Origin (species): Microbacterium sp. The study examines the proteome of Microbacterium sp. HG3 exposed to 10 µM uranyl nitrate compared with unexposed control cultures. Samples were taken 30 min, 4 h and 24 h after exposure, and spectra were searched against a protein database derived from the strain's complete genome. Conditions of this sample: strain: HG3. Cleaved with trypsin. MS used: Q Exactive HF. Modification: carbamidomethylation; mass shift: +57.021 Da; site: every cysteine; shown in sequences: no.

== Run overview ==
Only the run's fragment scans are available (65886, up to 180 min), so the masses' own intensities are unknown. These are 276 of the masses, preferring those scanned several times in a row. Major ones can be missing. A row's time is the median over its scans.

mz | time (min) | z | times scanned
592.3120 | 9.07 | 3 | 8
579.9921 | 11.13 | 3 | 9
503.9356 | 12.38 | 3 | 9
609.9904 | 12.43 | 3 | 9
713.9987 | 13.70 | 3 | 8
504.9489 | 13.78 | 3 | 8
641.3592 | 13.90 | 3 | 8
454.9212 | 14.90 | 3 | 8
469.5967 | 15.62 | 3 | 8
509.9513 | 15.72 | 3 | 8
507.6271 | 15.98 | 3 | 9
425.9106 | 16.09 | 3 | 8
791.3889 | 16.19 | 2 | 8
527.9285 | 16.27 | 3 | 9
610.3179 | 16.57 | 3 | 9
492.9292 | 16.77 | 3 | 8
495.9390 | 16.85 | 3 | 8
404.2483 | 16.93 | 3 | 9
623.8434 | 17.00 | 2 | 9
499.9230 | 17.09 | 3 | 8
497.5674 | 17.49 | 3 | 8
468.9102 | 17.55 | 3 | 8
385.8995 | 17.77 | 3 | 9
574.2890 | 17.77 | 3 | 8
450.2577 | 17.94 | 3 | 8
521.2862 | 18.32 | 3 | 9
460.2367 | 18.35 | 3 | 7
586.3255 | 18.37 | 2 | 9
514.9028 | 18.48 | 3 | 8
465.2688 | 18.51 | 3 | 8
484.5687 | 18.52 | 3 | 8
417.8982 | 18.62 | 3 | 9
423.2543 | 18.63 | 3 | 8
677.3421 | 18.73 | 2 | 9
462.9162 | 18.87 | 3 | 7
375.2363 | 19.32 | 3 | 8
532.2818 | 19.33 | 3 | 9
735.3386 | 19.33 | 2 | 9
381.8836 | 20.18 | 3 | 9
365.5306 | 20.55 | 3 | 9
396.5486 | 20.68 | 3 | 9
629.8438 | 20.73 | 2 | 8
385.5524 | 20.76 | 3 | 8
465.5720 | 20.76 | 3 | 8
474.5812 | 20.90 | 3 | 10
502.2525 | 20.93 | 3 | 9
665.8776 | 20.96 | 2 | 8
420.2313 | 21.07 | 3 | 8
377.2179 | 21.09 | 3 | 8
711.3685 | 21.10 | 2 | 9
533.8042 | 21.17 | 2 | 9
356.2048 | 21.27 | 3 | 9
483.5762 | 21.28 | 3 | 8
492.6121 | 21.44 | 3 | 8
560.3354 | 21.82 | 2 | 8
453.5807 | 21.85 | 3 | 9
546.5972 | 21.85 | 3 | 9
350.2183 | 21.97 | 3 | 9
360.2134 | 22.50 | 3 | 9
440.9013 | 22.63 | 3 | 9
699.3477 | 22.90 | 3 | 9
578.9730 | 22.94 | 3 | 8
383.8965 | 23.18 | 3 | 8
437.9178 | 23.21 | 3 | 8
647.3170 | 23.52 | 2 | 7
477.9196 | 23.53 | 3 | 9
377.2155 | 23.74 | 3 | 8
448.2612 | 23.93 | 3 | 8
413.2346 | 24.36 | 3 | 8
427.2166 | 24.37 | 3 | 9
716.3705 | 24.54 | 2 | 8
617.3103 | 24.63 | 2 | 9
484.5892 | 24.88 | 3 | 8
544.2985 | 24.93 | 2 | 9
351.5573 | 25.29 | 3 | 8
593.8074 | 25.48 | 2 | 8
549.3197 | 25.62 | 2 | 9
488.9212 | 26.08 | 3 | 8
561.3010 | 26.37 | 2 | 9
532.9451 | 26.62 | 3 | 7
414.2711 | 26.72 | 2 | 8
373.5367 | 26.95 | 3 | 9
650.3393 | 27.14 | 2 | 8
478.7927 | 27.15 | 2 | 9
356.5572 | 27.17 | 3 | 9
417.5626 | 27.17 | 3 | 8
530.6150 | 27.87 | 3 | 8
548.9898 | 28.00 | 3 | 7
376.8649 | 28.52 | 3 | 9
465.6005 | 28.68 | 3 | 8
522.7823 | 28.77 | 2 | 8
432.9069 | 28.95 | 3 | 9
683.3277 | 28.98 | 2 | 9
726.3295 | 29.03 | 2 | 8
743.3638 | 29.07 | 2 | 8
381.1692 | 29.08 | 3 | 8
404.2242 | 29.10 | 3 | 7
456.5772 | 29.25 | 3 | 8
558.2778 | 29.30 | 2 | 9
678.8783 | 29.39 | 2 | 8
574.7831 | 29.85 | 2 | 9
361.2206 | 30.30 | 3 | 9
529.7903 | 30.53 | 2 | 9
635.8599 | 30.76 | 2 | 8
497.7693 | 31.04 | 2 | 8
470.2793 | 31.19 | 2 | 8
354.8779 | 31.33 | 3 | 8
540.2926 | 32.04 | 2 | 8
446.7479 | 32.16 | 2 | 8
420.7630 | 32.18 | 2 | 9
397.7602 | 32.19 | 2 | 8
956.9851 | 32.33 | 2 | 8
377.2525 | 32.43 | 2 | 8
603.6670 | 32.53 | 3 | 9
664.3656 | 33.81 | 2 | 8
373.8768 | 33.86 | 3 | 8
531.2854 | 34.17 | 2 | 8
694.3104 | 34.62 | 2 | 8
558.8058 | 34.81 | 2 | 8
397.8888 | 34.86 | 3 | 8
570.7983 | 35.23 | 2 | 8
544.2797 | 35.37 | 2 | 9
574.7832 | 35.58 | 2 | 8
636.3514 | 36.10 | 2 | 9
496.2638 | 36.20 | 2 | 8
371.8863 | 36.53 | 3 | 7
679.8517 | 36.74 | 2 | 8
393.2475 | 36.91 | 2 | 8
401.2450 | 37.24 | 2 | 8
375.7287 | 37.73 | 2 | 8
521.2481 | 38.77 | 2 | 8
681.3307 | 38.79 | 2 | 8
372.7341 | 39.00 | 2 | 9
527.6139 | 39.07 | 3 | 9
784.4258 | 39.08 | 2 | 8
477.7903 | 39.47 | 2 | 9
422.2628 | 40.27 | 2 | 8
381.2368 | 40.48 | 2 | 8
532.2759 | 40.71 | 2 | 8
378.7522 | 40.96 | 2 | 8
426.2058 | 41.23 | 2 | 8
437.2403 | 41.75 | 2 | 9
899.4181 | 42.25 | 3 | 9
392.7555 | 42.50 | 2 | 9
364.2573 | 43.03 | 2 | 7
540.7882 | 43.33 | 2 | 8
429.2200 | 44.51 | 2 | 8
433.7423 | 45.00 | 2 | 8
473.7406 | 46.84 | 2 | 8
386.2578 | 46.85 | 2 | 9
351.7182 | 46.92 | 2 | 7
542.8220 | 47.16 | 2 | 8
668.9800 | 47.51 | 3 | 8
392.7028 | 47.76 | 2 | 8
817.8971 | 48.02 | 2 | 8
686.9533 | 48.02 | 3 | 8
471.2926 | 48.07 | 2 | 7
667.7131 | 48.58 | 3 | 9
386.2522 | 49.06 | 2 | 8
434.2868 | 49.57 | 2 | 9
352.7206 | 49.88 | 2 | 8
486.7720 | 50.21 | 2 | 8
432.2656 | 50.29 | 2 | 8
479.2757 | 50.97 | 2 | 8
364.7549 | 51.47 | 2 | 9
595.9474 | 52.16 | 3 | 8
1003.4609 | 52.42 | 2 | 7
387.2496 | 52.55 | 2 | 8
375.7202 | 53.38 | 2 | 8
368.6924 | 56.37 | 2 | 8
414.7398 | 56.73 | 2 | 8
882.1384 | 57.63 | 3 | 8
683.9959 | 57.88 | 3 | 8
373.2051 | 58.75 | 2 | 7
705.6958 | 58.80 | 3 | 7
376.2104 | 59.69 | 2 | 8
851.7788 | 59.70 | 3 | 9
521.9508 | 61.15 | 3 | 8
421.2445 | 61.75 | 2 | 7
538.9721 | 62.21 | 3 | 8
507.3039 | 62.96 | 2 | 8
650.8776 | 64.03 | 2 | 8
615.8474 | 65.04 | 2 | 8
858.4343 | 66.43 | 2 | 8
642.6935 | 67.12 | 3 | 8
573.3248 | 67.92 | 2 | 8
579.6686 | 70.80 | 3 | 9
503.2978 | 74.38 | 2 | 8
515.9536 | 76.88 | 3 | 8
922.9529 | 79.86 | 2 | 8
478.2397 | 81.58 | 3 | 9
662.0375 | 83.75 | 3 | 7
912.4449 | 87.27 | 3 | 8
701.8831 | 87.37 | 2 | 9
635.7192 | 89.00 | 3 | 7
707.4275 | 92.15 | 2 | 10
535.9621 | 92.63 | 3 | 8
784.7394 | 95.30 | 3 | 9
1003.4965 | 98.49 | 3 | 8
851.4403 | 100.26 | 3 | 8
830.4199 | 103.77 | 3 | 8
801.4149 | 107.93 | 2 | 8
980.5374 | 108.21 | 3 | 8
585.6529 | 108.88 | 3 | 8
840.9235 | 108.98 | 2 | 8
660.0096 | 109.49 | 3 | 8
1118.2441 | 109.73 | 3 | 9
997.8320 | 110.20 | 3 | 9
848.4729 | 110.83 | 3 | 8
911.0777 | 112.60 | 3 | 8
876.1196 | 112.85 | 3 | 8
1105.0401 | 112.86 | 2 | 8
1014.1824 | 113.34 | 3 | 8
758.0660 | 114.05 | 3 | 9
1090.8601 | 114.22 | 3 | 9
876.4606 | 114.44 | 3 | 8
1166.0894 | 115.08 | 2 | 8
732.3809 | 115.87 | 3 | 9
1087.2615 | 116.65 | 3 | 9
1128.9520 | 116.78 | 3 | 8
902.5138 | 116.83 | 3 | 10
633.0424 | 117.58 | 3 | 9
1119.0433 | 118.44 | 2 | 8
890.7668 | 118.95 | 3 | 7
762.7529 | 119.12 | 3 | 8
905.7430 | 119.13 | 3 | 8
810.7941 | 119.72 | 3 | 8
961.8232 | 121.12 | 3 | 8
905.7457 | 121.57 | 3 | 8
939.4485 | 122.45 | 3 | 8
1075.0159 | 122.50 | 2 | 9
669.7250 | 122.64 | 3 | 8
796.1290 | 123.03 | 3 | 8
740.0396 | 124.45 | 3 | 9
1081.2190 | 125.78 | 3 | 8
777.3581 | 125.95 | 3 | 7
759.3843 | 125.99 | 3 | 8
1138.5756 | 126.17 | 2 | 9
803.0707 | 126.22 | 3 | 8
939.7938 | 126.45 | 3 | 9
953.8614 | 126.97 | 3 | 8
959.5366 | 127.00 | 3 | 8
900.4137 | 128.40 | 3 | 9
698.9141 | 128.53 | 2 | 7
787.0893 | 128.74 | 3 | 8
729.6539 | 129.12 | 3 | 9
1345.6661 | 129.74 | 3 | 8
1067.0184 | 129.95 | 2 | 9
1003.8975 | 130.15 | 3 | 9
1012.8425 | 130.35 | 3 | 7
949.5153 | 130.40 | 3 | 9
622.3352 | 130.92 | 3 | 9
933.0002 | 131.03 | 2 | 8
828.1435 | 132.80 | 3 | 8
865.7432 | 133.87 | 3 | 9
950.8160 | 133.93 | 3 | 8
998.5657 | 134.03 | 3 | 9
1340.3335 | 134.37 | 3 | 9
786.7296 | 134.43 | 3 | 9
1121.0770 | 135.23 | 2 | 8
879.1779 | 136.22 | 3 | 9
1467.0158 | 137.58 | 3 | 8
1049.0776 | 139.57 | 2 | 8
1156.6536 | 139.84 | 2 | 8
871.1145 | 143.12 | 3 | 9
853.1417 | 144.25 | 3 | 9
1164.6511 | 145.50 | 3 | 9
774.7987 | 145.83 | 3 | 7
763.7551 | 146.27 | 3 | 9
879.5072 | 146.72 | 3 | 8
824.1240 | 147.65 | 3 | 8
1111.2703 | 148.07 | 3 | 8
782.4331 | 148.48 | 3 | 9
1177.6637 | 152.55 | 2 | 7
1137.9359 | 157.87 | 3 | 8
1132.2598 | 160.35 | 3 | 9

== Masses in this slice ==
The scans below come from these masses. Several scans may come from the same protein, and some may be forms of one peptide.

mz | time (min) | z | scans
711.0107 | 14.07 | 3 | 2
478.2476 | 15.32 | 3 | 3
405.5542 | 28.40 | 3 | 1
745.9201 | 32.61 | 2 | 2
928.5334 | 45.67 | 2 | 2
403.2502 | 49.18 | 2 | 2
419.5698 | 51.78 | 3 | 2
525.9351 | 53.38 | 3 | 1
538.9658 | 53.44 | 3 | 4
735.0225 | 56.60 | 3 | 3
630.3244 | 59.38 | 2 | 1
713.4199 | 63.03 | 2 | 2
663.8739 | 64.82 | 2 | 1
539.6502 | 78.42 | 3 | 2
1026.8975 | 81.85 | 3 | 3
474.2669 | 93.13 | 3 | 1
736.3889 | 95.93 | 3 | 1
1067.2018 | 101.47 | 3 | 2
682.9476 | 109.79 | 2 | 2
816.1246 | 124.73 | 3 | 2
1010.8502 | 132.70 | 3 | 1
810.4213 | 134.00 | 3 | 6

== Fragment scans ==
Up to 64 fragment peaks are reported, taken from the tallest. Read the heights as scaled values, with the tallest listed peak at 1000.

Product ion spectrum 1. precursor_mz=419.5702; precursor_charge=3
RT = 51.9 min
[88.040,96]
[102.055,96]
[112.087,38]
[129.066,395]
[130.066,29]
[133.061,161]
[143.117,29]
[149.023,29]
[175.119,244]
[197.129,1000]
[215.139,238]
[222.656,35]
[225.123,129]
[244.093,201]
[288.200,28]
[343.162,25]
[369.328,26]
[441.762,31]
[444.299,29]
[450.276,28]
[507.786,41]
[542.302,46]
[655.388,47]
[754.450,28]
Putative peptide: EIDQVLDRLR (near certain)
Assignments:
[88.040,96] [imm D]
[102.055,96] [a(1)+]
[112.087,38] [imm R-NH3]
[129.066,395] [?]
[130.066,29] [?]
[133.061,161] [?]
[143.117,29] [?]
[149.023,29] [?]
[175.119,244] [y(1)+]
[197.129,1000] [?]
[215.139,238] [a(2)+]
[222.656,35] [y(3)++]
[225.123,129] [b(2)-H2O+]
[244.093,201] [?]
[288.200,28] [y(2)+]
[343.162,25] [int DQV]
[369.328,26] [?]
[441.762,31] [y(7)-NH3++]
[444.299,29] [y(3)+]
[450.276,28] [y(7)++]
[507.786,41] [y(8)++]
[542.302,46] [y(4)-NH3+]
[655.388,47] [y(5)-NH3+]
[754.450,28] [y(6)-NH3+]

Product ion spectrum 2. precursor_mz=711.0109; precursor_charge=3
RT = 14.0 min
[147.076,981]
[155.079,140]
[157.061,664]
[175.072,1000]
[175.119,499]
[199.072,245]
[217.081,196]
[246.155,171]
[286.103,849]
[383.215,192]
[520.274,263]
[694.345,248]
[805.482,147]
Putative peptide: SSESALVIRDDYTSSHHAR (very likely)
Assignments:
[147.076,981] [a(2)+]
[155.079,140] [?]
[157.061,664] [b(2)-H2O+]
[175.072,1000] [b(2)+]
[175.119,499] [y(1)+]
[199.072,245] [int SE-H2O]
[217.081,196] [int SE]
[246.155,171] [y(2)+]
[286.103,849] [b(3)-H2O+]
[383.215,192] [y(3)+]
[520.274,263] [y(4)+]
[694.345,248] [y(6)+]
[805.482,147] [?]

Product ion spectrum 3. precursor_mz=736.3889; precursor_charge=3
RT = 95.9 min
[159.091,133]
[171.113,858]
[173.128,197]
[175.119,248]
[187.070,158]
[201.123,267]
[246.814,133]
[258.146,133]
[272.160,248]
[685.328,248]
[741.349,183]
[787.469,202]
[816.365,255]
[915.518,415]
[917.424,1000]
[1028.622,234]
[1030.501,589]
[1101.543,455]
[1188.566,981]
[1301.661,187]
Putative peptide: none found

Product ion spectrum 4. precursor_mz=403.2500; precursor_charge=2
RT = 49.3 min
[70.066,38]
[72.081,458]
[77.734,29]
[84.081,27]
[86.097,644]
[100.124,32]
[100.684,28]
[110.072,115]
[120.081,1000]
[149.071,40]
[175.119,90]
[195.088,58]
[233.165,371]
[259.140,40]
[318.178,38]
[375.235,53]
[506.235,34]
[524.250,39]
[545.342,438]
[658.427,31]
Putative peptide: FLGIVTR (near certain)
Assignments:
[70.066,38] [?]
[72.081,458] [imm V]
[77.734,29] [?]
[84.081,27] [?]
[86.097,644] [imm L/I]
[100.124,32] [?]
[100.684,28] [?]
[110.072,115] [?]
[120.081,1000] [imm F]
[149.071,40] [?]
[175.119,90] [y(1)+]
[195.088,58] [?]
[233.165,371] [a(2)+]
[259.140,40] [y(2)-NH3+]
[318.178,38] [b(3)+]
[375.235,53] [y(3)+]
[506.235,34] [?]
[524.250,39] [?]
[545.342,438] [y(5)+]
[658.427,31] [y(6)+]

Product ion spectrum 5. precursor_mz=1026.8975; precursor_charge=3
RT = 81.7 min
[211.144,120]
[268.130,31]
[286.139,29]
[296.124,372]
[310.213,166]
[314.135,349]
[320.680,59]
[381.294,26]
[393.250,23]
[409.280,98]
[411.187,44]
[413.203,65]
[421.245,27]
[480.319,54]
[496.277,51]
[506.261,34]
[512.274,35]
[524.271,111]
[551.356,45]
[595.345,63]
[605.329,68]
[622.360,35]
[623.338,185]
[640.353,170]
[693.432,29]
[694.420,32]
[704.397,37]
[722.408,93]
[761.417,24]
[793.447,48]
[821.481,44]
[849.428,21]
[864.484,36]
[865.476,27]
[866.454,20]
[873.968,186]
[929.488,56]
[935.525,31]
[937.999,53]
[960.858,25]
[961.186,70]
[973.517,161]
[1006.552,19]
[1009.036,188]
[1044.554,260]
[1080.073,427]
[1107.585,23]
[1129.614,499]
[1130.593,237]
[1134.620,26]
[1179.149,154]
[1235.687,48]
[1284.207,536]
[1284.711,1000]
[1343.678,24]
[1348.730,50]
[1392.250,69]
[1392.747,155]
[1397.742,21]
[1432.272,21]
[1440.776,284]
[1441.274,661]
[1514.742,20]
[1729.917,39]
Putative peptide: VVPSEPLVVAAAAQPQPIFVQAPEPPRDR (near certain)
Assignments:
[211.144,120] [int PL]
[268.130,31] [?]
[286.139,29] [?]
[296.124,372] [int PSE-H2O]
[310.213,166] [int PLV]
[314.135,349] [int PSE]
[320.680,59] [y(5)++]
[381.294,26] [?]
[393.250,23] [?]
[409.280,98] [int PLVV]
[411.187,44] [int PSEP]
[413.203,65] [int VPSE]
[421.245,27] [?]
[480.319,54] [int PLVVA]
[496.277,51] [?]
[506.261,34] [?]
[512.274,35] [b(5)+]
[524.271,111] [y(9)-H2O++]
[551.356,45] [int PLVVAA]
[595.345,63] [?]
[605.329,68] [?]
[622.360,35] [?]
[623.338,185] [int PSEPLV]
[640.353,170] [y(5)+]
[693.432,29] [?]
[694.420,32] [a(7)+]
[704.397,37] [b(7)-H2O+]
[722.408,93] [b(7)+]
[761.417,24] [y(13)++]
[793.447,48] [?]
[821.481,44] [b(8)+]
[849.428,21] [y(7)-NH3+]
[864.484,36] [?]
[865.476,27] [?]
[866.454,20] [y(7)+]
[873.968,186] [y(15)++]
[929.488,56] [y(16)-NH3++]
[935.525,31] [?]
[937.999,53] [y(16)++]
[960.858,25] [y(27)+++]
[961.186,70] [y(27)+++ 13C]
[973.517,161] [y(17)++]
[1006.552,19] [?]
[1009.036,188] [y(18)++]
[1044.554,260] [y(19)++]
[1080.073,427] [y(20)++]
[1107.585,23] [?]
[1129.614,499] [y(21)++]
[1130.593,237] [?]
[1134.620,26] [?]
[1179.149,154] [y(22)++]
[1235.687,48] [y(23)++]
[1284.207,536] [y(24)++]
[1284.711,1000] [y(24)++ 13C]
[1343.678,24] [?]
[1348.730,50] [y(25)++]
[1392.250,69] [y(26)++]
[1392.747,155] [y(26)++ 13C]
[1397.742,21] [?]
[1432.272,21] [y(27)-NH3++]
[1440.776,284] [y(27)++]
[1441.274,661] [y(27)++ 13C]
[1514.742,20] [?]
[1729.917,39] [y(15)-NH3+]

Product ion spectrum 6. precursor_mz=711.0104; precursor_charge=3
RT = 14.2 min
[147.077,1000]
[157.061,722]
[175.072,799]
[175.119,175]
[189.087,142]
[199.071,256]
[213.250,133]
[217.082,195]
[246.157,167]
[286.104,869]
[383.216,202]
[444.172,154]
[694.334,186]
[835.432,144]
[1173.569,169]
Same precursor as scan 2 and at about the same time. The peaks in common include scan 2's b(2)+, y(1)+, y(2)+, y(3)+ and y(6)+.
Putative peptide: SSESALVIRDDYTSSHHAR (very likely)
Assignments:
[147.077,1000] [a(2)+]
[157.061,722] [b(2)-H2O+]
[175.072,799] [b(2)+]
[175.119,175] [y(1)+]
[189.087,142] [int TS]
[199.071,256] [int SE-H2O]
[213.250,133] [?]
[217.082,195] [int SE]
[246.157,167] [y(2)+]
[286.104,869] [b(3)-H2O+]
[383.216,202] [y(3)+]
[444.172,154] [b(5)-H2O+]
[694.334,186] [y(6)+]
[835.432,144] [y(14)++]
[1173.569,169] [b(11)+]

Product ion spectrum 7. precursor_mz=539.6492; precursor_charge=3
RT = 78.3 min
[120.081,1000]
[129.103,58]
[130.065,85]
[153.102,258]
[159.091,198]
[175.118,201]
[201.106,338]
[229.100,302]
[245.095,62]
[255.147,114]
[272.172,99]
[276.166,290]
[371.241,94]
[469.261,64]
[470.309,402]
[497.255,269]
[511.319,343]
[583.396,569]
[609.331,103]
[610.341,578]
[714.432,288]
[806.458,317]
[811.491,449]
Putative peptide: M[Oxidation]LHVLPVPMIVVPR (near certain)
Assignments:
[120.081,1000] [?]
[129.103,58] [?]
[130.065,85] [?]
[153.102,258] [?]
[159.091,198] [?]
[175.118,201] [y(1)+]
[201.106,338] [int PM-CO]
[229.100,302] [int PM]
[245.095,62] [?]
[255.147,114] [y(2)-NH3+]
[272.172,99] [y(2)+]
[276.166,290] [?]
[371.241,94] [y(3)+]
[469.261,64] [a(4)+]
[470.309,402] [y(4)+]
[497.255,269] [b(4)+]
[511.319,343] [?]
[583.396,569] [y(5)+]
[609.331,103] [?]
[610.341,578] [b(5)+]
[714.432,288] [y(6)+]
[806.458,317] [b(7)+]
[811.491,449] [y(7)+]

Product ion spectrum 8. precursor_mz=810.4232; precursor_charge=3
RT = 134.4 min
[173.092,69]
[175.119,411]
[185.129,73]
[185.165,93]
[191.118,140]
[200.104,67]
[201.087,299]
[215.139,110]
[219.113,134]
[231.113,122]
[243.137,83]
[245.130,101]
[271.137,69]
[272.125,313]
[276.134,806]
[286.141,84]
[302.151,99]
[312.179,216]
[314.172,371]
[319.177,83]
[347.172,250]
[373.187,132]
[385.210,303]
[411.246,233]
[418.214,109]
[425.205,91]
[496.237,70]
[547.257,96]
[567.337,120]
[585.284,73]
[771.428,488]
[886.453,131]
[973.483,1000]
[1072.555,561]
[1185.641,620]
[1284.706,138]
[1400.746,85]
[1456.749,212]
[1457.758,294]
Putative peptide: GAFAAELAELGDVLVSDGFGVVHR (near certain)
Assignments:
[173.092,69] [int AE-CO]
[175.119,411] [y(1)+]
[185.129,73] [int LA]
[185.165,93] [?]
[191.118,140] [int AF-CO]
[200.104,67] [?]
[201.087,299] [int AE]
[215.139,110] [?]
[219.113,134] [int AF]
[231.113,122] [?]
[243.137,83] [?]
[245.130,101] [?]
[271.137,69] [?]
[272.125,313] [int AAE]
[276.134,806] [b(3)+]
[286.141,84] [int LGD]
[302.151,99] [?]
[312.179,216] [y(2)+]
[314.172,371] [int AEL]
[319.177,83] [a(4)+]
[347.172,250] [b(4)+]
[373.187,132] [?]
[385.210,303] [int AAEL]
[411.246,233] [y(3)+]
[418.214,109] [b(5)+]
[425.205,91] [?]
[496.237,70] [?]
[547.257,96] [b(6)+]
[567.337,120] [y(5)+]
[585.284,73] [?]
[771.428,488] [y(7)+]
[886.453,131] [y(8)+]
[973.483,1000] [?]
[1072.555,561] [y(10)+]
[1185.641,620] [y(11)+]
[1284.706,138] [y(12)+]
[1400.746,85] [?]
[1456.749,212] [?]
[1457.758,294] [?]

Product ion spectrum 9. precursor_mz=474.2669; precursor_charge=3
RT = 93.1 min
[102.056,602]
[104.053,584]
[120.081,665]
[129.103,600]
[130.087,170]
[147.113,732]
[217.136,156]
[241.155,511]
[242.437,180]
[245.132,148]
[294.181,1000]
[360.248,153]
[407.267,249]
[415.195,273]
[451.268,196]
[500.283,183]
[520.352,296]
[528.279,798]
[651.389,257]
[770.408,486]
Putative peptide: ERELLEMLLFK (near certain)
Assignments:
[102.056,602] [a(1)+]
[104.053,584] [imm M]
[120.081,665] [imm F]
[129.103,600] [y(1)-H2O+]
[130.087,170] [y(1)-NH3+]
[147.113,732] [y(1)+]
[217.136,156] [int ML-CO]
[241.155,511] [?]
[242.437,180] [?]
[245.132,148] [int ML]
[294.181,1000] [y(2)+]
[360.248,153] [?]
[407.267,249] [y(3)+]
[415.195,273] [b(3)+]
[451.268,196] [?]
[500.283,183] [a(4)+]
[520.352,296] [y(4)+]
[528.279,798] [b(4)+]
[651.389,257] [y(5)+]
[770.408,486] [b(6)+]

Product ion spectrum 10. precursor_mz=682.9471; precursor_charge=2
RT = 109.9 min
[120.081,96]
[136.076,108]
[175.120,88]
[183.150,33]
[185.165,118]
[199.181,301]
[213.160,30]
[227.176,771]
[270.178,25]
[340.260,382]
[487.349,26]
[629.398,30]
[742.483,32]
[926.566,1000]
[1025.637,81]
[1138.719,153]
Putative peptide: LLLVPSILVLER (near certain)
Assignments:
[120.081,96] [?]
[136.076,108] [?]
[175.120,88] [y(1)+]
[183.150,33] [?]
[185.165,118] [int LV-CO]
[199.181,301] [a(2)+]
[213.160,30] [int LV]
[227.176,771] [b(2)+]
[270.178,25] [?]
[340.260,382] [b(3)+]
[487.349,26] [?]
[629.398,30] [y(5)+]
[742.483,32] [y(6)+]
[926.566,1000] [y(8)+]
[1025.637,81] [y(9)+]
[1138.719,153] [y(10)+]

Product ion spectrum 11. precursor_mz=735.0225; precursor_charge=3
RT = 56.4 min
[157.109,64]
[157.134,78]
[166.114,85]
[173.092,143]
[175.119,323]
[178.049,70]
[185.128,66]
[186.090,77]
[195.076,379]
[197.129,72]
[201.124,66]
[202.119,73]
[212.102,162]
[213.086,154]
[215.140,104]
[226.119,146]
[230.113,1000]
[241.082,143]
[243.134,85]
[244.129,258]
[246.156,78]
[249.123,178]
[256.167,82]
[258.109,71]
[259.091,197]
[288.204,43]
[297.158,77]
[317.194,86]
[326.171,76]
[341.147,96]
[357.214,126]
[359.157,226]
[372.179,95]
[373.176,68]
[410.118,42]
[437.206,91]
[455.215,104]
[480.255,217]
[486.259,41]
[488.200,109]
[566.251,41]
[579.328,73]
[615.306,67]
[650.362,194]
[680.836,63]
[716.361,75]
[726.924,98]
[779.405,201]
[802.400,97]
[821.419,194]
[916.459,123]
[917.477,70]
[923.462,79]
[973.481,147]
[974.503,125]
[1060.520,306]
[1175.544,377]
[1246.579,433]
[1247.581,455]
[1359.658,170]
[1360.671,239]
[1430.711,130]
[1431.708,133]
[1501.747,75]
Putative peptide: TQEELTAALADSGHEAVYAAR (very likely)
Assignments:
[157.109,64] [y(1)-H2O+]
[157.134,78] [int AL-CO]
[166.114,85] [?]
[173.092,143] [int TA]
[175.119,323] [y(1)+]
[178.049,70] [?]
[185.128,66] [int AL]
[186.090,77] [?]
[195.076,379] [?]
[197.129,72] [int LT-H2O]
[201.124,66] [?]
[202.119,73] [a(2)+]
[212.102,162] [b(2)-H2O+]
[213.086,154] [b(2)-NH3+]
[215.140,104] [int LT]
[226.119,146] [int TAA-H2O]
[230.113,1000] [b(2)+]
[241.082,143] [int EE-H2O]
[243.134,85] [int EL]
[244.129,258] [int TAA]
[246.156,78] [y(2)+]
[249.123,178] [?]
[256.167,82] [int AAL]
[258.109,71] [int QE]
[259.091,197] [int EE]
[288.204,43] [?]
[297.158,77] [?]
[317.194,86] [y(3)+]
[326.171,76] [?]
[341.147,96] [b(3)-H2O+]
[357.214,126] [int LTAA]
[359.157,226] [b(3)+]
[372.179,95] [int EEL]
[373.176,68] [?]
[410.118,42] [?]
[437.206,91] [?]
[455.215,104] [?]
[480.255,217] [y(4)+]
[486.259,41] [?]
[488.200,109] [b(4)+]
[566.251,41] [?]
[579.328,73] [y(5)+]
[615.306,67] [?]
[650.362,194] [y(6)+]
[680.836,63] [?]
[716.361,75] [?]
[726.924,98] [?]
[779.405,201] [y(7)+]
[802.400,97] [?]
[821.419,194] [?]
[916.459,123] [y(8)+]
[917.477,70] [?]
[923.462,79] [?]
[973.481,147] [y(9)+]
[974.503,125] [?]
[1060.520,306] [y(10)+]
[1175.544,377] [y(11)+]
[1246.579,433] [y(12)+]
[1247.581,455] [y(12)+ 13C]
[1359.658,170] [y(13)+]
[1360.671,239] [y(13)+ 13C]
[1430.711,130] [y(14)+]
[1431.708,133] [y(14)+ 13C]
[1501.747,75] [y(15)+]

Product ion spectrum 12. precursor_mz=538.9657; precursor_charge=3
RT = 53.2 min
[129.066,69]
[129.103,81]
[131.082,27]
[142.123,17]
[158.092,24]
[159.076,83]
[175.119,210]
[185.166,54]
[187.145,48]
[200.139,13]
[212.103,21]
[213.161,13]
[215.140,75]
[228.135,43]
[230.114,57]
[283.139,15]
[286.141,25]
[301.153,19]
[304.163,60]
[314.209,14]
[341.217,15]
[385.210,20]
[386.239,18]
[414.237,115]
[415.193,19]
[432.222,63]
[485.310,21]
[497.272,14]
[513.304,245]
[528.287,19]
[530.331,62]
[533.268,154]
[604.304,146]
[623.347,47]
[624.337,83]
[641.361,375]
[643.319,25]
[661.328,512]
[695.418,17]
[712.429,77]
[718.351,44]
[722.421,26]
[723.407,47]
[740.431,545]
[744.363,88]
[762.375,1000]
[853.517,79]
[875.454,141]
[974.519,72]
Putative peptide: KGDLVQVITGATQER (near certain)
Assignments:
[129.066,69] [int GA]
[129.103,81] [?]
[131.082,27] [int TG-CO]
[142.123,17] [?]
[158.092,24] [y(1)-NH3+]
[159.076,83] [int TG]
[175.119,210] [y(1)+]
[185.166,54] [int LV-CO]
[187.145,48] [int IT-CO]
[200.139,13] [int VQ-CO]
[212.103,21] [int TQ-H2O]
[213.161,13] [int LV]
[215.140,75] [int IT]
[228.135,43] [int VQ]
[230.114,57] [int TQ]
[283.139,15] [b(3)-H2O+]
[286.141,25] [int GDL]
[301.153,19] [b(3)+]
[304.163,60] [y(2)+]
[314.209,14] [int VIT]
[341.217,15] [int LVQ]
[385.210,20] [int GDLV]
[386.239,18] [a(4)+]
[414.237,115] [b(4)+]
[415.193,19] [y(3)-NH3+]
[432.222,63] [y(3)+]
[485.310,21] [a(5)+]
[497.272,14] [?]
[513.304,245] [b(5)+]
[528.287,19] [?]
[530.331,62] [?]
[533.268,154] [y(4)+]
[604.304,146] [y(5)+]
[623.347,47] [b(6)-H2O+]
[624.337,83] [b(6)-NH3+]
[641.361,375] [b(6)+]
[643.319,25] [y(6)-H2O+]
[661.328,512] [y(6)+]
[695.418,17] [?]
[712.429,77] [?]
[718.351,44] [?]
[722.421,26] [b(7)-H2O+]
[723.407,47] [b(7)-NH3+]
[740.431,545] [b(7)+]
[744.363,88] [y(7)-H2O+]
[762.375,1000] [y(7)+]
[853.517,79] [b(8)+]
[875.454,141] [y(8)+]
[974.519,72] [y(9)+]

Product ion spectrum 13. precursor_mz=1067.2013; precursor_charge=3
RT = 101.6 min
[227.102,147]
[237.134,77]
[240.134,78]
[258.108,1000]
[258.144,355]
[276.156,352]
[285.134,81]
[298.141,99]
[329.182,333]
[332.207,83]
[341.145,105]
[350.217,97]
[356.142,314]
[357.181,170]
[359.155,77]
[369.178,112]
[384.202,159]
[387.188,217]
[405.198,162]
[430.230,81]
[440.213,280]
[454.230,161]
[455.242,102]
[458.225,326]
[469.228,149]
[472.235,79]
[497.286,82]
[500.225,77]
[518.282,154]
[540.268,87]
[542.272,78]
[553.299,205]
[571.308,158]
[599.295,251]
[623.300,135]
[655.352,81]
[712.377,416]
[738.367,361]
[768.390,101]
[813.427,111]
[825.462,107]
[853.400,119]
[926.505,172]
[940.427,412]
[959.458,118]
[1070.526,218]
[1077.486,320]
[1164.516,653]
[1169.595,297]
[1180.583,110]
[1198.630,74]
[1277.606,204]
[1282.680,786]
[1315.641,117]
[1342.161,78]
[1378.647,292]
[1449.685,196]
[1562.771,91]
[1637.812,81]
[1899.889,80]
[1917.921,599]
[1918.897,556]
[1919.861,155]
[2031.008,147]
Putative peptide: AADVTLGSAFHVIPEELATLSHSDGYLEEK (near certain)
Assignments:
[227.102,147] [int PE]
[237.134,77] [int HV]
[240.134,78] [?]
[258.108,1000] [b(3)+]
[258.144,355] [y(2)-H2O+]
[276.156,352] [y(2)+]
[285.134,81] [int FH]
[298.141,99] [?]
[329.182,333] [a(4)+]
[332.207,83] [?]
[341.145,105] [?]
[350.217,97] [int HVI]
[356.142,314] [int PEE]
[357.181,170] [b(4)+]
[359.155,77] [?]
[369.178,112] [?]
[384.202,159] [int FHV]
[387.188,217] [y(3)-H2O+]
[405.198,162] [y(3)+]
[430.230,81] [a(5)+]
[440.213,280] [b(5)-H2O+]
[454.230,161] [?]
[455.242,102] [int AFHV]
[458.225,326] [b(5)+]
[469.228,149] [int IPEE]
[472.235,79] [?]
[497.286,82] [int FHVI]
[500.225,77] [?]
[518.282,154] [y(4)+]
[540.268,87] [int PEELA]
[542.272,78] [?]
[553.299,205] [b(6)-H2O+]
[571.308,158] [b(6)+]
[599.295,251] [?]
[623.300,135] [?]
[655.352,81] [?]
[712.377,416] [?]
[738.367,361] [y(6)+]
[768.390,101] [b(9)-H2O+]
[813.427,111] [?]
[825.462,107] [?]
[853.400,119] [y(7)+]
[926.505,172] [?]
[940.427,412] [y(8)+]
[959.458,118] [y(17)++]
[1070.526,218] [b(11)+]
[1077.486,320] [y(9)+]
[1164.516,653] [y(10)+]
[1169.595,297] [b(12)+]
[1180.583,110] [?]
[1198.630,74] [?]
[1277.606,204] [y(11)+]
[1282.680,786] [b(13)+]
[1315.641,117] [?]
[1342.161,78] [?]
[1378.647,292] [y(12)+]
[1449.685,196] [y(13)+]
[1562.771,91] [y(14)+]
[1637.812,81] [b(16)+]
[1899.889,80] [y(17)-H2O+]
[1917.921,599] [y(17)+]
[1918.897,556] [?]
[1919.861,155] [?]
[2031.008,147] [y(18)+]

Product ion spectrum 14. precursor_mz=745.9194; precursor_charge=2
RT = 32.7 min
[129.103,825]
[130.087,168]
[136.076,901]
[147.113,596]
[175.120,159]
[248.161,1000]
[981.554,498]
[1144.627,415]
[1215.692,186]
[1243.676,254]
Putative peptide: NRVIVEGVNYVTK (very likely)
Assignments:
[129.103,825] [y(1)-H2O+]
[130.087,168] [y(1)-NH3+]
[136.076,901] [imm Y]
[147.113,596] [y(1)+]
[175.120,159] [?]
[248.161,1000] [y(2)+]
[981.554,498] [b(9)+]
[1144.627,415] [b(10)+]
[1215.692,186] [a(11)+]
[1243.676,254] [b(11)+]

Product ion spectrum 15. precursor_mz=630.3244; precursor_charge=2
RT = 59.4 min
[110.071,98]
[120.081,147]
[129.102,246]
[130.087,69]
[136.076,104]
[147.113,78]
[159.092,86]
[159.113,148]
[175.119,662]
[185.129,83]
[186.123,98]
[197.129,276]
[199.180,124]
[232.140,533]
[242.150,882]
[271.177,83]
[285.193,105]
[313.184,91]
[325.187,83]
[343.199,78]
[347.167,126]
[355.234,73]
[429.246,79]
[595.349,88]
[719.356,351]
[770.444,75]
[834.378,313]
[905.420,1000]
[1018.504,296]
Putative peptide: GALIADCLVDGR (near certain)
Assignments:
[110.071,98] [?]
[120.081,147] [?]
[129.102,246] [?]
[130.087,69] [?]
[136.076,104] [?]
[147.113,78] [?]
[159.092,86] [?]
[159.113,148] [?]
[175.119,662] [y(1)+]
[185.129,83] [int AL]
[186.123,98] [?]
[197.129,276] [?]
[199.180,124] [?]
[232.140,533] [y(2)+]
[242.150,882] [b(3)+]
[271.177,83] [?]
[285.193,105] [?]
[313.184,91] [?]
[325.187,83] [?]
[343.199,78] [?]
[347.167,126] [y(3)+]
[355.234,73] [b(4)+]
[429.246,79] [?]
[595.349,88] [?]
[719.356,351] [y(6)+]
[770.444,75] [?]
[834.378,313] [y(7)+]
[905.420,1000] [y(8)+]
[1018.504,296] [y(9)+]

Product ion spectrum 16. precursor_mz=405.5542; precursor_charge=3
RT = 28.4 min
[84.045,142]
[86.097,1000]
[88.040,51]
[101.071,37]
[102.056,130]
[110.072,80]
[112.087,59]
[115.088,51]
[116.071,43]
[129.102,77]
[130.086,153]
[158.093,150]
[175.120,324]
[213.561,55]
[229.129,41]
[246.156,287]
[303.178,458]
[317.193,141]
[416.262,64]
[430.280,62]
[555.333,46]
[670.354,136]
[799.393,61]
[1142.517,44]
Putative peptide: LRDLGDELGAR (near certain)
Assignments:
[84.045,142] [imm E-H2O]
[86.097,1000] [imm L/I]
[88.040,51] [imm D]
[101.071,37] [?]
[102.056,130] [imm E]
[110.072,80] [?]
[112.087,59] [imm R-NH3]
[115.088,51] [?]
[116.071,43] [?]
[129.102,77] [?]
[130.086,153] [?]
[158.093,150] [y(1)-NH3+]
[175.120,324] [y(1)+]
[213.561,55] [?]
[229.129,41] [y(2)-NH3+]
[246.156,287] [y(2)+]
[303.178,458] [y(3)+]
[317.193,141] [?]
[416.262,64] [y(4)+]
[430.280,62] [?]
[555.333,46] [b(5)+]
[670.354,136] [b(6)+]
[799.393,61] [b(7)+]
[1142.517,44] [?]

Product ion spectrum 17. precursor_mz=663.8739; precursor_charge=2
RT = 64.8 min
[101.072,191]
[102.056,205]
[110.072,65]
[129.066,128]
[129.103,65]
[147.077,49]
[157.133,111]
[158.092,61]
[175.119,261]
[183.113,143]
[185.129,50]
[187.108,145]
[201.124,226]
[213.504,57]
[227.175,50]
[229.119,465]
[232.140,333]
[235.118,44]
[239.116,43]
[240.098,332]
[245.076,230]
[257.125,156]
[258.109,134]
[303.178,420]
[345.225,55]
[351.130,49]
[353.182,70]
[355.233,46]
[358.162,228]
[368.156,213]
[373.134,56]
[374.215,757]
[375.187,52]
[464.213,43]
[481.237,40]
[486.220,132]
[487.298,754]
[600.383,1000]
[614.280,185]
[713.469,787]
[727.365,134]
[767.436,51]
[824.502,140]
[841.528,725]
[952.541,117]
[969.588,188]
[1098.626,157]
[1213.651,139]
Putative peptide: LDEQQLLLAAGR (near certain)
Assignments:
[101.072,191] [imm Q]
[102.056,205] [imm E]
[110.072,65] [?]
[129.066,128] [int AG]
[129.103,65] [?]
[147.077,49] [?]
[157.133,111] [int LA-CO]
[158.092,61] [y(1)-NH3+]
[175.119,261] [y(1)+]
[183.113,143] [?]
[185.129,50] [int LA]
[187.108,145] [?]
[201.124,226] [a(2)+]
[213.504,57] [?]
[227.175,50] [int LL]
[229.119,465] [b(2)+]
[232.140,333] [y(2)+]
[235.118,44] [?]
[239.116,43] [?]
[240.098,332] [int EQ-H2O]
[245.076,230] [int DE]
[257.125,156] [int QQ]
[258.109,134] [int EQ]
[303.178,420] [y(3)+]
[345.225,55] [?]
[351.130,49] [?]
[353.182,70] [?]
[355.233,46] [int QLL]
[358.162,228] [b(3)+]
[368.156,213] [?]
[373.134,56] [int DEQ]
[374.215,757] [y(4)+]
[375.187,52] [?]
[464.213,43] [?]
[481.237,40] [?]
[486.220,132] [b(4)+]
[487.298,754] [y(5)+]
[600.383,1000] [y(6)+]
[614.280,185] [b(5)+]
[713.469,787] [y(7)+]
[727.365,134] [b(6)+]
[767.436,51] [?]
[824.502,140] [y(8)-NH3+]
[841.528,725] [y(8)+]
[952.541,117] [?]
[969.588,188] [y(9)+]
[1098.626,157] [y(10)+]
[1213.651,139] [y(11)+]

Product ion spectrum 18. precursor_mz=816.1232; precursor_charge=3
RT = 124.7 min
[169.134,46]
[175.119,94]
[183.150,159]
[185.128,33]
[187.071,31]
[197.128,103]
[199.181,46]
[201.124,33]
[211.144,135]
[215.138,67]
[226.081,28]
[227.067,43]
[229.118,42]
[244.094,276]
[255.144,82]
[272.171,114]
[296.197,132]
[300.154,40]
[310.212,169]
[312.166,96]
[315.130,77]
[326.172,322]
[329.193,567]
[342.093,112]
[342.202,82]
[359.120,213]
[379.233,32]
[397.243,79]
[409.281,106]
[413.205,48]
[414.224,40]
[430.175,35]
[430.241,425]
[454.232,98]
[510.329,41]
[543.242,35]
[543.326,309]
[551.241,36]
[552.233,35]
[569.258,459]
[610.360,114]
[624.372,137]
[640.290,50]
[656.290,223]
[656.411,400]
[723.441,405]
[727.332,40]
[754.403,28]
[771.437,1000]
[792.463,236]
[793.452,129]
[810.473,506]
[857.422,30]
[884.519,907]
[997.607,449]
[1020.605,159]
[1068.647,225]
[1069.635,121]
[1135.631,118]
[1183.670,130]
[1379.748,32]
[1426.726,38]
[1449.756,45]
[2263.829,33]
Putative peptide: LPVVTNVSPLDQDALIDILTGPR (near certain)
Assignments:
[169.134,46] [int PV-CO]
[175.119,94] [y(1)+]
[183.150,159] [a(2)+]
[185.128,33] [int AL]
[187.071,31] [int DA]
[197.128,103] [int PV]
[199.181,46] [?]
[201.124,33] [int VT]
[211.144,135] [b(2)+]
[215.138,67] [int LT]
[226.081,28] [?]
[227.067,43] [?]
[229.118,42] [int LD]
[244.094,276] [int DQ]
[255.144,82] [y(2)-NH3+]
[272.171,114] [y(2)+]
[296.197,132] [int PVV]
[300.154,40] [int DAL]
[310.212,169] [b(3)+]
[312.166,96] [y(3)-NH3+]
[315.130,77] [int QDA]
[326.172,322] [int PLD]
[329.193,567] [y(3)+]
[342.093,112] [?]
[342.202,82] [int LID]
[359.120,213] [int DQD]
[379.233,32] [?]
[397.243,79] [int PVVT]
[409.281,106] [b(4)+]
[413.205,48] [int SPLD]
[414.224,40] [?]
[430.175,35] [?]
[430.241,425] [y(4)+]
[454.232,98] [int PLDQ]
[510.329,41] [b(5)+]
[543.242,35] [?]
[543.326,309] [y(5)+]
[551.241,36] [?]
[552.233,35] [?]
[569.258,459] [int PLDQD]
[610.360,114] [int PVVTNV]
[624.372,137] [b(6)+]
[640.290,50] [int PLDQDA]
[656.290,223] [?]
[656.411,400] [y(6)+]
[723.441,405] [b(7)+]
[727.332,40] [?]
[754.403,28] [y(7)-NH3+]
[771.437,1000] [y(7)+]
[792.463,236] [b(8)-H2O+]
[793.452,129] [b(8)-NH3+]
[810.473,506] [b(8)+]
[857.422,30] [?]
[884.519,907] [y(8)+]
[997.607,449] [y(9)+]
[1020.605,159] [b(10)+]
[1068.647,225] [y(10)+]
[1069.635,121] [?]
[1135.631,118] [b(11)+]
[1183.670,130] [y(11)+]
[1379.748,32] [?]
[1426.726,38] [?]
[1449.756,45] [b(14)+]
[2263.829,33] [?]

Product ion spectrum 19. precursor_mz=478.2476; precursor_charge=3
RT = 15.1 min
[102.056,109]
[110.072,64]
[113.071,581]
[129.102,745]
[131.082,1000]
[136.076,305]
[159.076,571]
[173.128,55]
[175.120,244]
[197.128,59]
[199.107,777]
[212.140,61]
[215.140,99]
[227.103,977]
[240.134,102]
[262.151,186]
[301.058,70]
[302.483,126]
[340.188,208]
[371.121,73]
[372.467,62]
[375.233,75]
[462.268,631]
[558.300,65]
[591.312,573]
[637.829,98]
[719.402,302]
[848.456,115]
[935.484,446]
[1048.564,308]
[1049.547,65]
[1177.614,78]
Putative peptide: GTPELSEKESLSR (near certain)
Assignments:
[102.056,109] [imm E]
[110.072,64] [?]
[113.071,581] [?]
[129.102,745] [?]
[131.082,1000] [a(2)+]
[136.076,305] [?]
[159.076,571] [b(2)+]
[173.128,55] [?]
[175.120,244] [y(1)+]
[197.128,59] [?]
[199.107,777] [int TP]
[212.140,61] [?]
[215.140,99] [?]
[227.103,977] [int PE]
[240.134,102] [?]
[262.151,186] [y(2)+]
[301.058,70] [?]
[302.483,126] [?]
[340.188,208] [int PEL]
[371.121,73] [?]
[372.467,62] [?]
[375.233,75] [y(3)+]
[462.268,631] [y(4)+]
[558.300,65] [?]
[591.312,573] [y(5)+]
[637.829,98] [y(11)++]
[719.402,302] [y(6)+]
[848.456,115] [y(7)+]
[935.484,446] [y(8)+]
[1048.564,308] [y(9)+]
[1049.547,65] [?]
[1177.614,78] [y(10)+]

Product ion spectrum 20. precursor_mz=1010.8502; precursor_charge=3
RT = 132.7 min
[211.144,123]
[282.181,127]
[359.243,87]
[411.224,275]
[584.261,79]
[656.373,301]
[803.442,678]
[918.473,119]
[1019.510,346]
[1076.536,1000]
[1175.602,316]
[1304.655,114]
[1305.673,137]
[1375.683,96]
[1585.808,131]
Putative peptide: AADGTWSVVSVALTSPIAEVGTDFPAELAR (very likely)
Assignments:
[211.144,123] [int PI]
[282.181,127] [int PIA]
[359.243,87] [y(3)+]
[411.224,275] [int PIAE]
[584.261,79] [?]
[656.373,301] [y(6)+]
[803.442,678] [y(7)+]
[918.473,119] [y(8)+]
[1019.510,346] [y(9)+]
[1076.536,1000] [y(10)+]
[1175.602,316] [y(11)+]
[1304.655,114] [y(12)+]
[1305.673,137] [?]
[1375.683,96] [y(13)+]
[1585.808,131] [y(15)+]

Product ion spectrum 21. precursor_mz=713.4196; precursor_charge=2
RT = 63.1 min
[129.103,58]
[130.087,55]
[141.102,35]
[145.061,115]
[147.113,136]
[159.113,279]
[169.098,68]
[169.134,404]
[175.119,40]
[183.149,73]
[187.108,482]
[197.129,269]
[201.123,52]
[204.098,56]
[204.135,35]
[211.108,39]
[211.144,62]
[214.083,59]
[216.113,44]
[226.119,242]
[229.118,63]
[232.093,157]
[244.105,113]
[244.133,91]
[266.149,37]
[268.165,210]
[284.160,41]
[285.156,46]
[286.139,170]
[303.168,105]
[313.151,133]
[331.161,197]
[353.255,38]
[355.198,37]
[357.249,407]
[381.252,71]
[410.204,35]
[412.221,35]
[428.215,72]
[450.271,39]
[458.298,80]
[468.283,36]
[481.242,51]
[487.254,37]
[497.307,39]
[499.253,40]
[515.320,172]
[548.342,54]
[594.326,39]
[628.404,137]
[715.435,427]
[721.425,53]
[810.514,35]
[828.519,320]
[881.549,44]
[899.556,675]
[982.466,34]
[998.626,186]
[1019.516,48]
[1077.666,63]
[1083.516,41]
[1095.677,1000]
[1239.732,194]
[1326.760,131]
Putative peptide: VSGSPVALSLGTPIK (near certain)
Assignments:
[129.103,58] [y(1)-H2O+]
[130.087,55] [y(1)-NH3+]
[141.102,35] [?]
[145.061,115] [int SG]
[147.113,136] [y(1)+]
[159.113,279] [a(2)+]
[169.098,68] [b(2)-H2O+]
[169.134,404] [int PV-CO]
[175.119,40] [?]
[183.149,73] [int PI-CO]
[187.108,482] [b(2)+]
[197.129,269] [int PV]
[201.123,52] [int LS]
[204.098,56] [?]
[204.135,35] [?]
[211.108,39] [?]
[211.144,62] [int PI]
[214.083,59] [int SGS-H2O]
[216.113,44] [?]
[226.119,242] [b(3)-H2O+]
[229.118,63] [?]
[232.093,157] [int SGS]
[244.105,113] [?]
[244.133,91] [?]
[266.149,37] [int SPV-H2O]
[268.165,210] [int PVA]
[284.160,41] [int SPV]
[285.156,46] [?]
[286.139,170] [?]
[303.168,105] [a(4)+]
[313.151,133] [b(4)-H2O+]
[331.161,197] [b(4)+]
[353.255,38] [?]
[355.198,37] [int SPVA]
[357.249,407] [y(3)+]
[381.252,71] [int PVAL]
[410.204,35] [b(5)-H2O+]
[412.221,35] [?]
[428.215,72] [b(5)+]
[450.271,39] [?]
[458.298,80] [y(4)+]
[468.283,36] [int PVALS]
[481.242,51] [?]
[487.254,37] [?]
[497.307,39] [y(5)-H2O+]
[499.253,40] [?]
[515.320,172] [y(5)+]
[548.342,54] [y(11)++]
[594.326,39] [?]
[628.404,137] [y(6)+]
[715.435,427] [y(7)+]
[721.425,53] [?]
[810.514,35] [y(8)-H2O+]
[828.519,320] [y(8)+]
[881.549,44] [y(9)-H2O+]
[899.556,675] [y(9)+]
[982.466,34] [?]
[998.626,186] [y(10)+]
[1019.516,48] [?]
[1077.666,63] [y(11)-H2O+]
[1083.516,41] [?]
[1095.677,1000] [y(11)+]
[1239.732,194] [y(13)+]
[1326.760,131] [y(14)+]

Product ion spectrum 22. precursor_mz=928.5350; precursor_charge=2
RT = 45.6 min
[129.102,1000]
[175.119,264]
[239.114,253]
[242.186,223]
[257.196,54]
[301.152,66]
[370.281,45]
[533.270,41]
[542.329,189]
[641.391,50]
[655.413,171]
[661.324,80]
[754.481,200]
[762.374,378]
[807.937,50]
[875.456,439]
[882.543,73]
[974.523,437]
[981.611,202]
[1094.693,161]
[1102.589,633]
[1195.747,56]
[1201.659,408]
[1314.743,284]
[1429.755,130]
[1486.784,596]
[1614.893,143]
Relative to scan 12, the neutral mass is about 241.18 Da heavier. Recurring here: that scan's y(1)+, y(4)+, y(6)+, y(7)+, y(8)+ and y(9)+. Shifted by that mass: that scan's b(3)+ to 542.329 (b(5)+ here), b(4)+ to 655.413 (b(6)+ here), b(5)+ to 754.481 (b(7)+ here), b(6)+ to 882.543 (b(8)+ here), b(7)+ to 981.611 (b(9)+ here).
Putative peptide: IKKGDLVQVITGATQER (near certain)
Assignments:
[129.102,1000] [?]
[175.119,264] [y(1)+]
[239.114,253] [?]
[242.186,223] [b(2)+]
[257.196,54] [int KK]
[301.152,66] [int KGD]
[370.281,45] [b(3)+]
[533.270,41] [y(4)+]
[542.329,189] [b(5)+]
[641.391,50] [?]
[655.413,171] [b(6)+]
[661.324,80] [y(6)+]
[754.481,200] [b(7)+]
[762.374,378] [y(7)+]
[807.937,50] [y(15)++]
[875.456,439] [y(8)+]
[882.543,73] [b(8)+]
[974.523,437] [y(9)+]
[981.611,202] [b(9)+]
[1094.693,161] [b(10)+]
[1102.589,633] [y(10)+]
[1195.747,56] [b(11)+]
[1201.659,408] [y(11)+]
[1314.743,284] [y(12)+]
[1429.755,130] [y(13)+]
[1486.784,596] [y(14)+]
[1614.893,143] [y(15)+]

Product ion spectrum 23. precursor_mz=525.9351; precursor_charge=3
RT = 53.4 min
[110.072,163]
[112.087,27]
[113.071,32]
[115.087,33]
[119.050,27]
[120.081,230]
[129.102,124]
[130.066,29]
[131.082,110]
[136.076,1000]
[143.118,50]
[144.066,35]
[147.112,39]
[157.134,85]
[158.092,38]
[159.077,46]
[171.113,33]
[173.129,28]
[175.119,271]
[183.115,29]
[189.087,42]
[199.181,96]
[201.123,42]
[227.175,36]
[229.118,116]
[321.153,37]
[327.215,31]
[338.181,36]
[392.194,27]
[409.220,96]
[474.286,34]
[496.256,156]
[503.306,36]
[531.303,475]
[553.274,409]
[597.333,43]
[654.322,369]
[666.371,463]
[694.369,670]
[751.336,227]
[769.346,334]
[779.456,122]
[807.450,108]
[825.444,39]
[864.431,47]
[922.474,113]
Putative peptide: RLGFGYLDTGSAYR (near certain)
Assignments:
[110.072,163] [?]
[112.087,27] [imm R-NH3]
[113.071,32] [?]
[115.087,33] [?]
[119.050,27] [?]
[120.081,230] [imm F]
[129.102,124] [?]
[130.066,29] [?]
[131.082,110] [int TG-CO]
[136.076,1000] [imm Y]
[143.118,50] [int LG-CO]
[144.066,35] [?]
[147.112,39] [?]
[157.134,85] [?]
[158.092,38] [y(1)-NH3+]
[159.077,46] [int TG]
[171.113,33] [int LG]
[173.129,28] [?]
[175.119,271] [y(1)+]
[183.115,29] [?]
[189.087,42] [?]
[199.181,96] [?]
[201.123,42] [int LD-CO]
[227.175,36] [?]
[229.118,116] [int LD]
[321.153,37] [y(2)-NH3+]
[327.215,31] [b(3)+]
[338.181,36] [y(2)+]
[392.194,27] [y(3)-NH3+]
[409.220,96] [y(3)+]
[474.286,34] [b(4)+]
[496.256,156] [y(4)+]
[503.306,36] [a(5)+]
[531.303,475] [b(5)+]
[553.274,409] [y(5)+]
[597.333,43] [?]
[654.322,369] [y(6)+]
[666.371,463] [a(6)+]
[694.369,670] [b(6)+]
[751.336,227] [y(7)-H2O+]
[769.346,334] [y(7)+]
[779.456,122] [a(7)+]
[807.450,108] [b(7)+]
[825.444,39] [?]
[864.431,47] [y(8)-H2O+]
[922.474,113] [b(8)+]

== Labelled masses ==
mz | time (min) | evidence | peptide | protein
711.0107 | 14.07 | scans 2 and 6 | SSESALVIRDDYTSSHHAR | FHA domain-containing protein (A0AAD3ZX49)
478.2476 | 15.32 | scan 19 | GTPELSEKESLSR | -
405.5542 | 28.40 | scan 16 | LRDLGDELGAR | -
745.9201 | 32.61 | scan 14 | NRVIVEGVNYVTK | rplX
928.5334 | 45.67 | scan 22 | IKKGDLVQVITGATQER | rplX
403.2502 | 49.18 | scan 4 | FLGIVTR | -
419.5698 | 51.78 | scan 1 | EIDQVLDRLR | flgN
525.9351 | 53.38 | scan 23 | RLGFGYLDTGSAYR | -
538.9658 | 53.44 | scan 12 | KGDLVQVITGATQER | rplX
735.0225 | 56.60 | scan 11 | TQEELTAALADSGHEAVYAAR | -
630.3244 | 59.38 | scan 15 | GALIADCLVDGR | -
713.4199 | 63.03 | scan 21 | VSGSPVALSLGTPIK | FHA domain-containing protein (A0AAD3ZX49)
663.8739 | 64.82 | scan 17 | LDEQQLLLAAGR | flgN
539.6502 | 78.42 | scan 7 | M[Oxidation]LHVLPVPMIVVPR | -
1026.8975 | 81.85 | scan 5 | VVPSEPLVVAAAAQPQPIFVQAPEPPRDR | -
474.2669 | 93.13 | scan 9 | ERELLEMLLFK | flgN
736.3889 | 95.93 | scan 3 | unlabelled | -
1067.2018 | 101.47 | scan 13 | AADVTLGSAFHVIPEELATLSHSDGYLEEK | -
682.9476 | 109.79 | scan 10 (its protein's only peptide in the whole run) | LLLVPSILVLER | Glycerophosphoryl diester phosphodiesterase membrane domain-containing protein (A0A4Y4B459) (rests on one peptide)
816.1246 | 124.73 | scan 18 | LPVVTNVSPLDQDALIDILTGPR | -
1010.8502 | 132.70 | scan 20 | AADGTWSVVSVALTSPIAEVGTDFPAELAR | -
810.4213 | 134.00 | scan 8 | GAFAAELAELGDVLVSDGFGVVHR | -

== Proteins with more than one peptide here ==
- Scans 1, 9 and 17: 3 peptides of Flagellar export chaperone FlgN (flgN, A0AAJ5VCZ5, Microbacterium maritypicum). These scans cover residues 13-35 and 45-54 of its 160 residues.
- Scans 2, 6 and 21: 2 peptides of FHA domain-containing protein (F6W70_16700, A0AAD3ZX49, Microbacterium maritypicum). These scans cover residues 104-122 and 148-162 of its 172 residues.
- Scans 12, 14 and 22: 3 peptides of 50S ribosomal protein L24 (rplX, A0ACD4B493, Microbacterium maritypicum). These scans cover residues 4-20 and 38-50 of its 119 residues.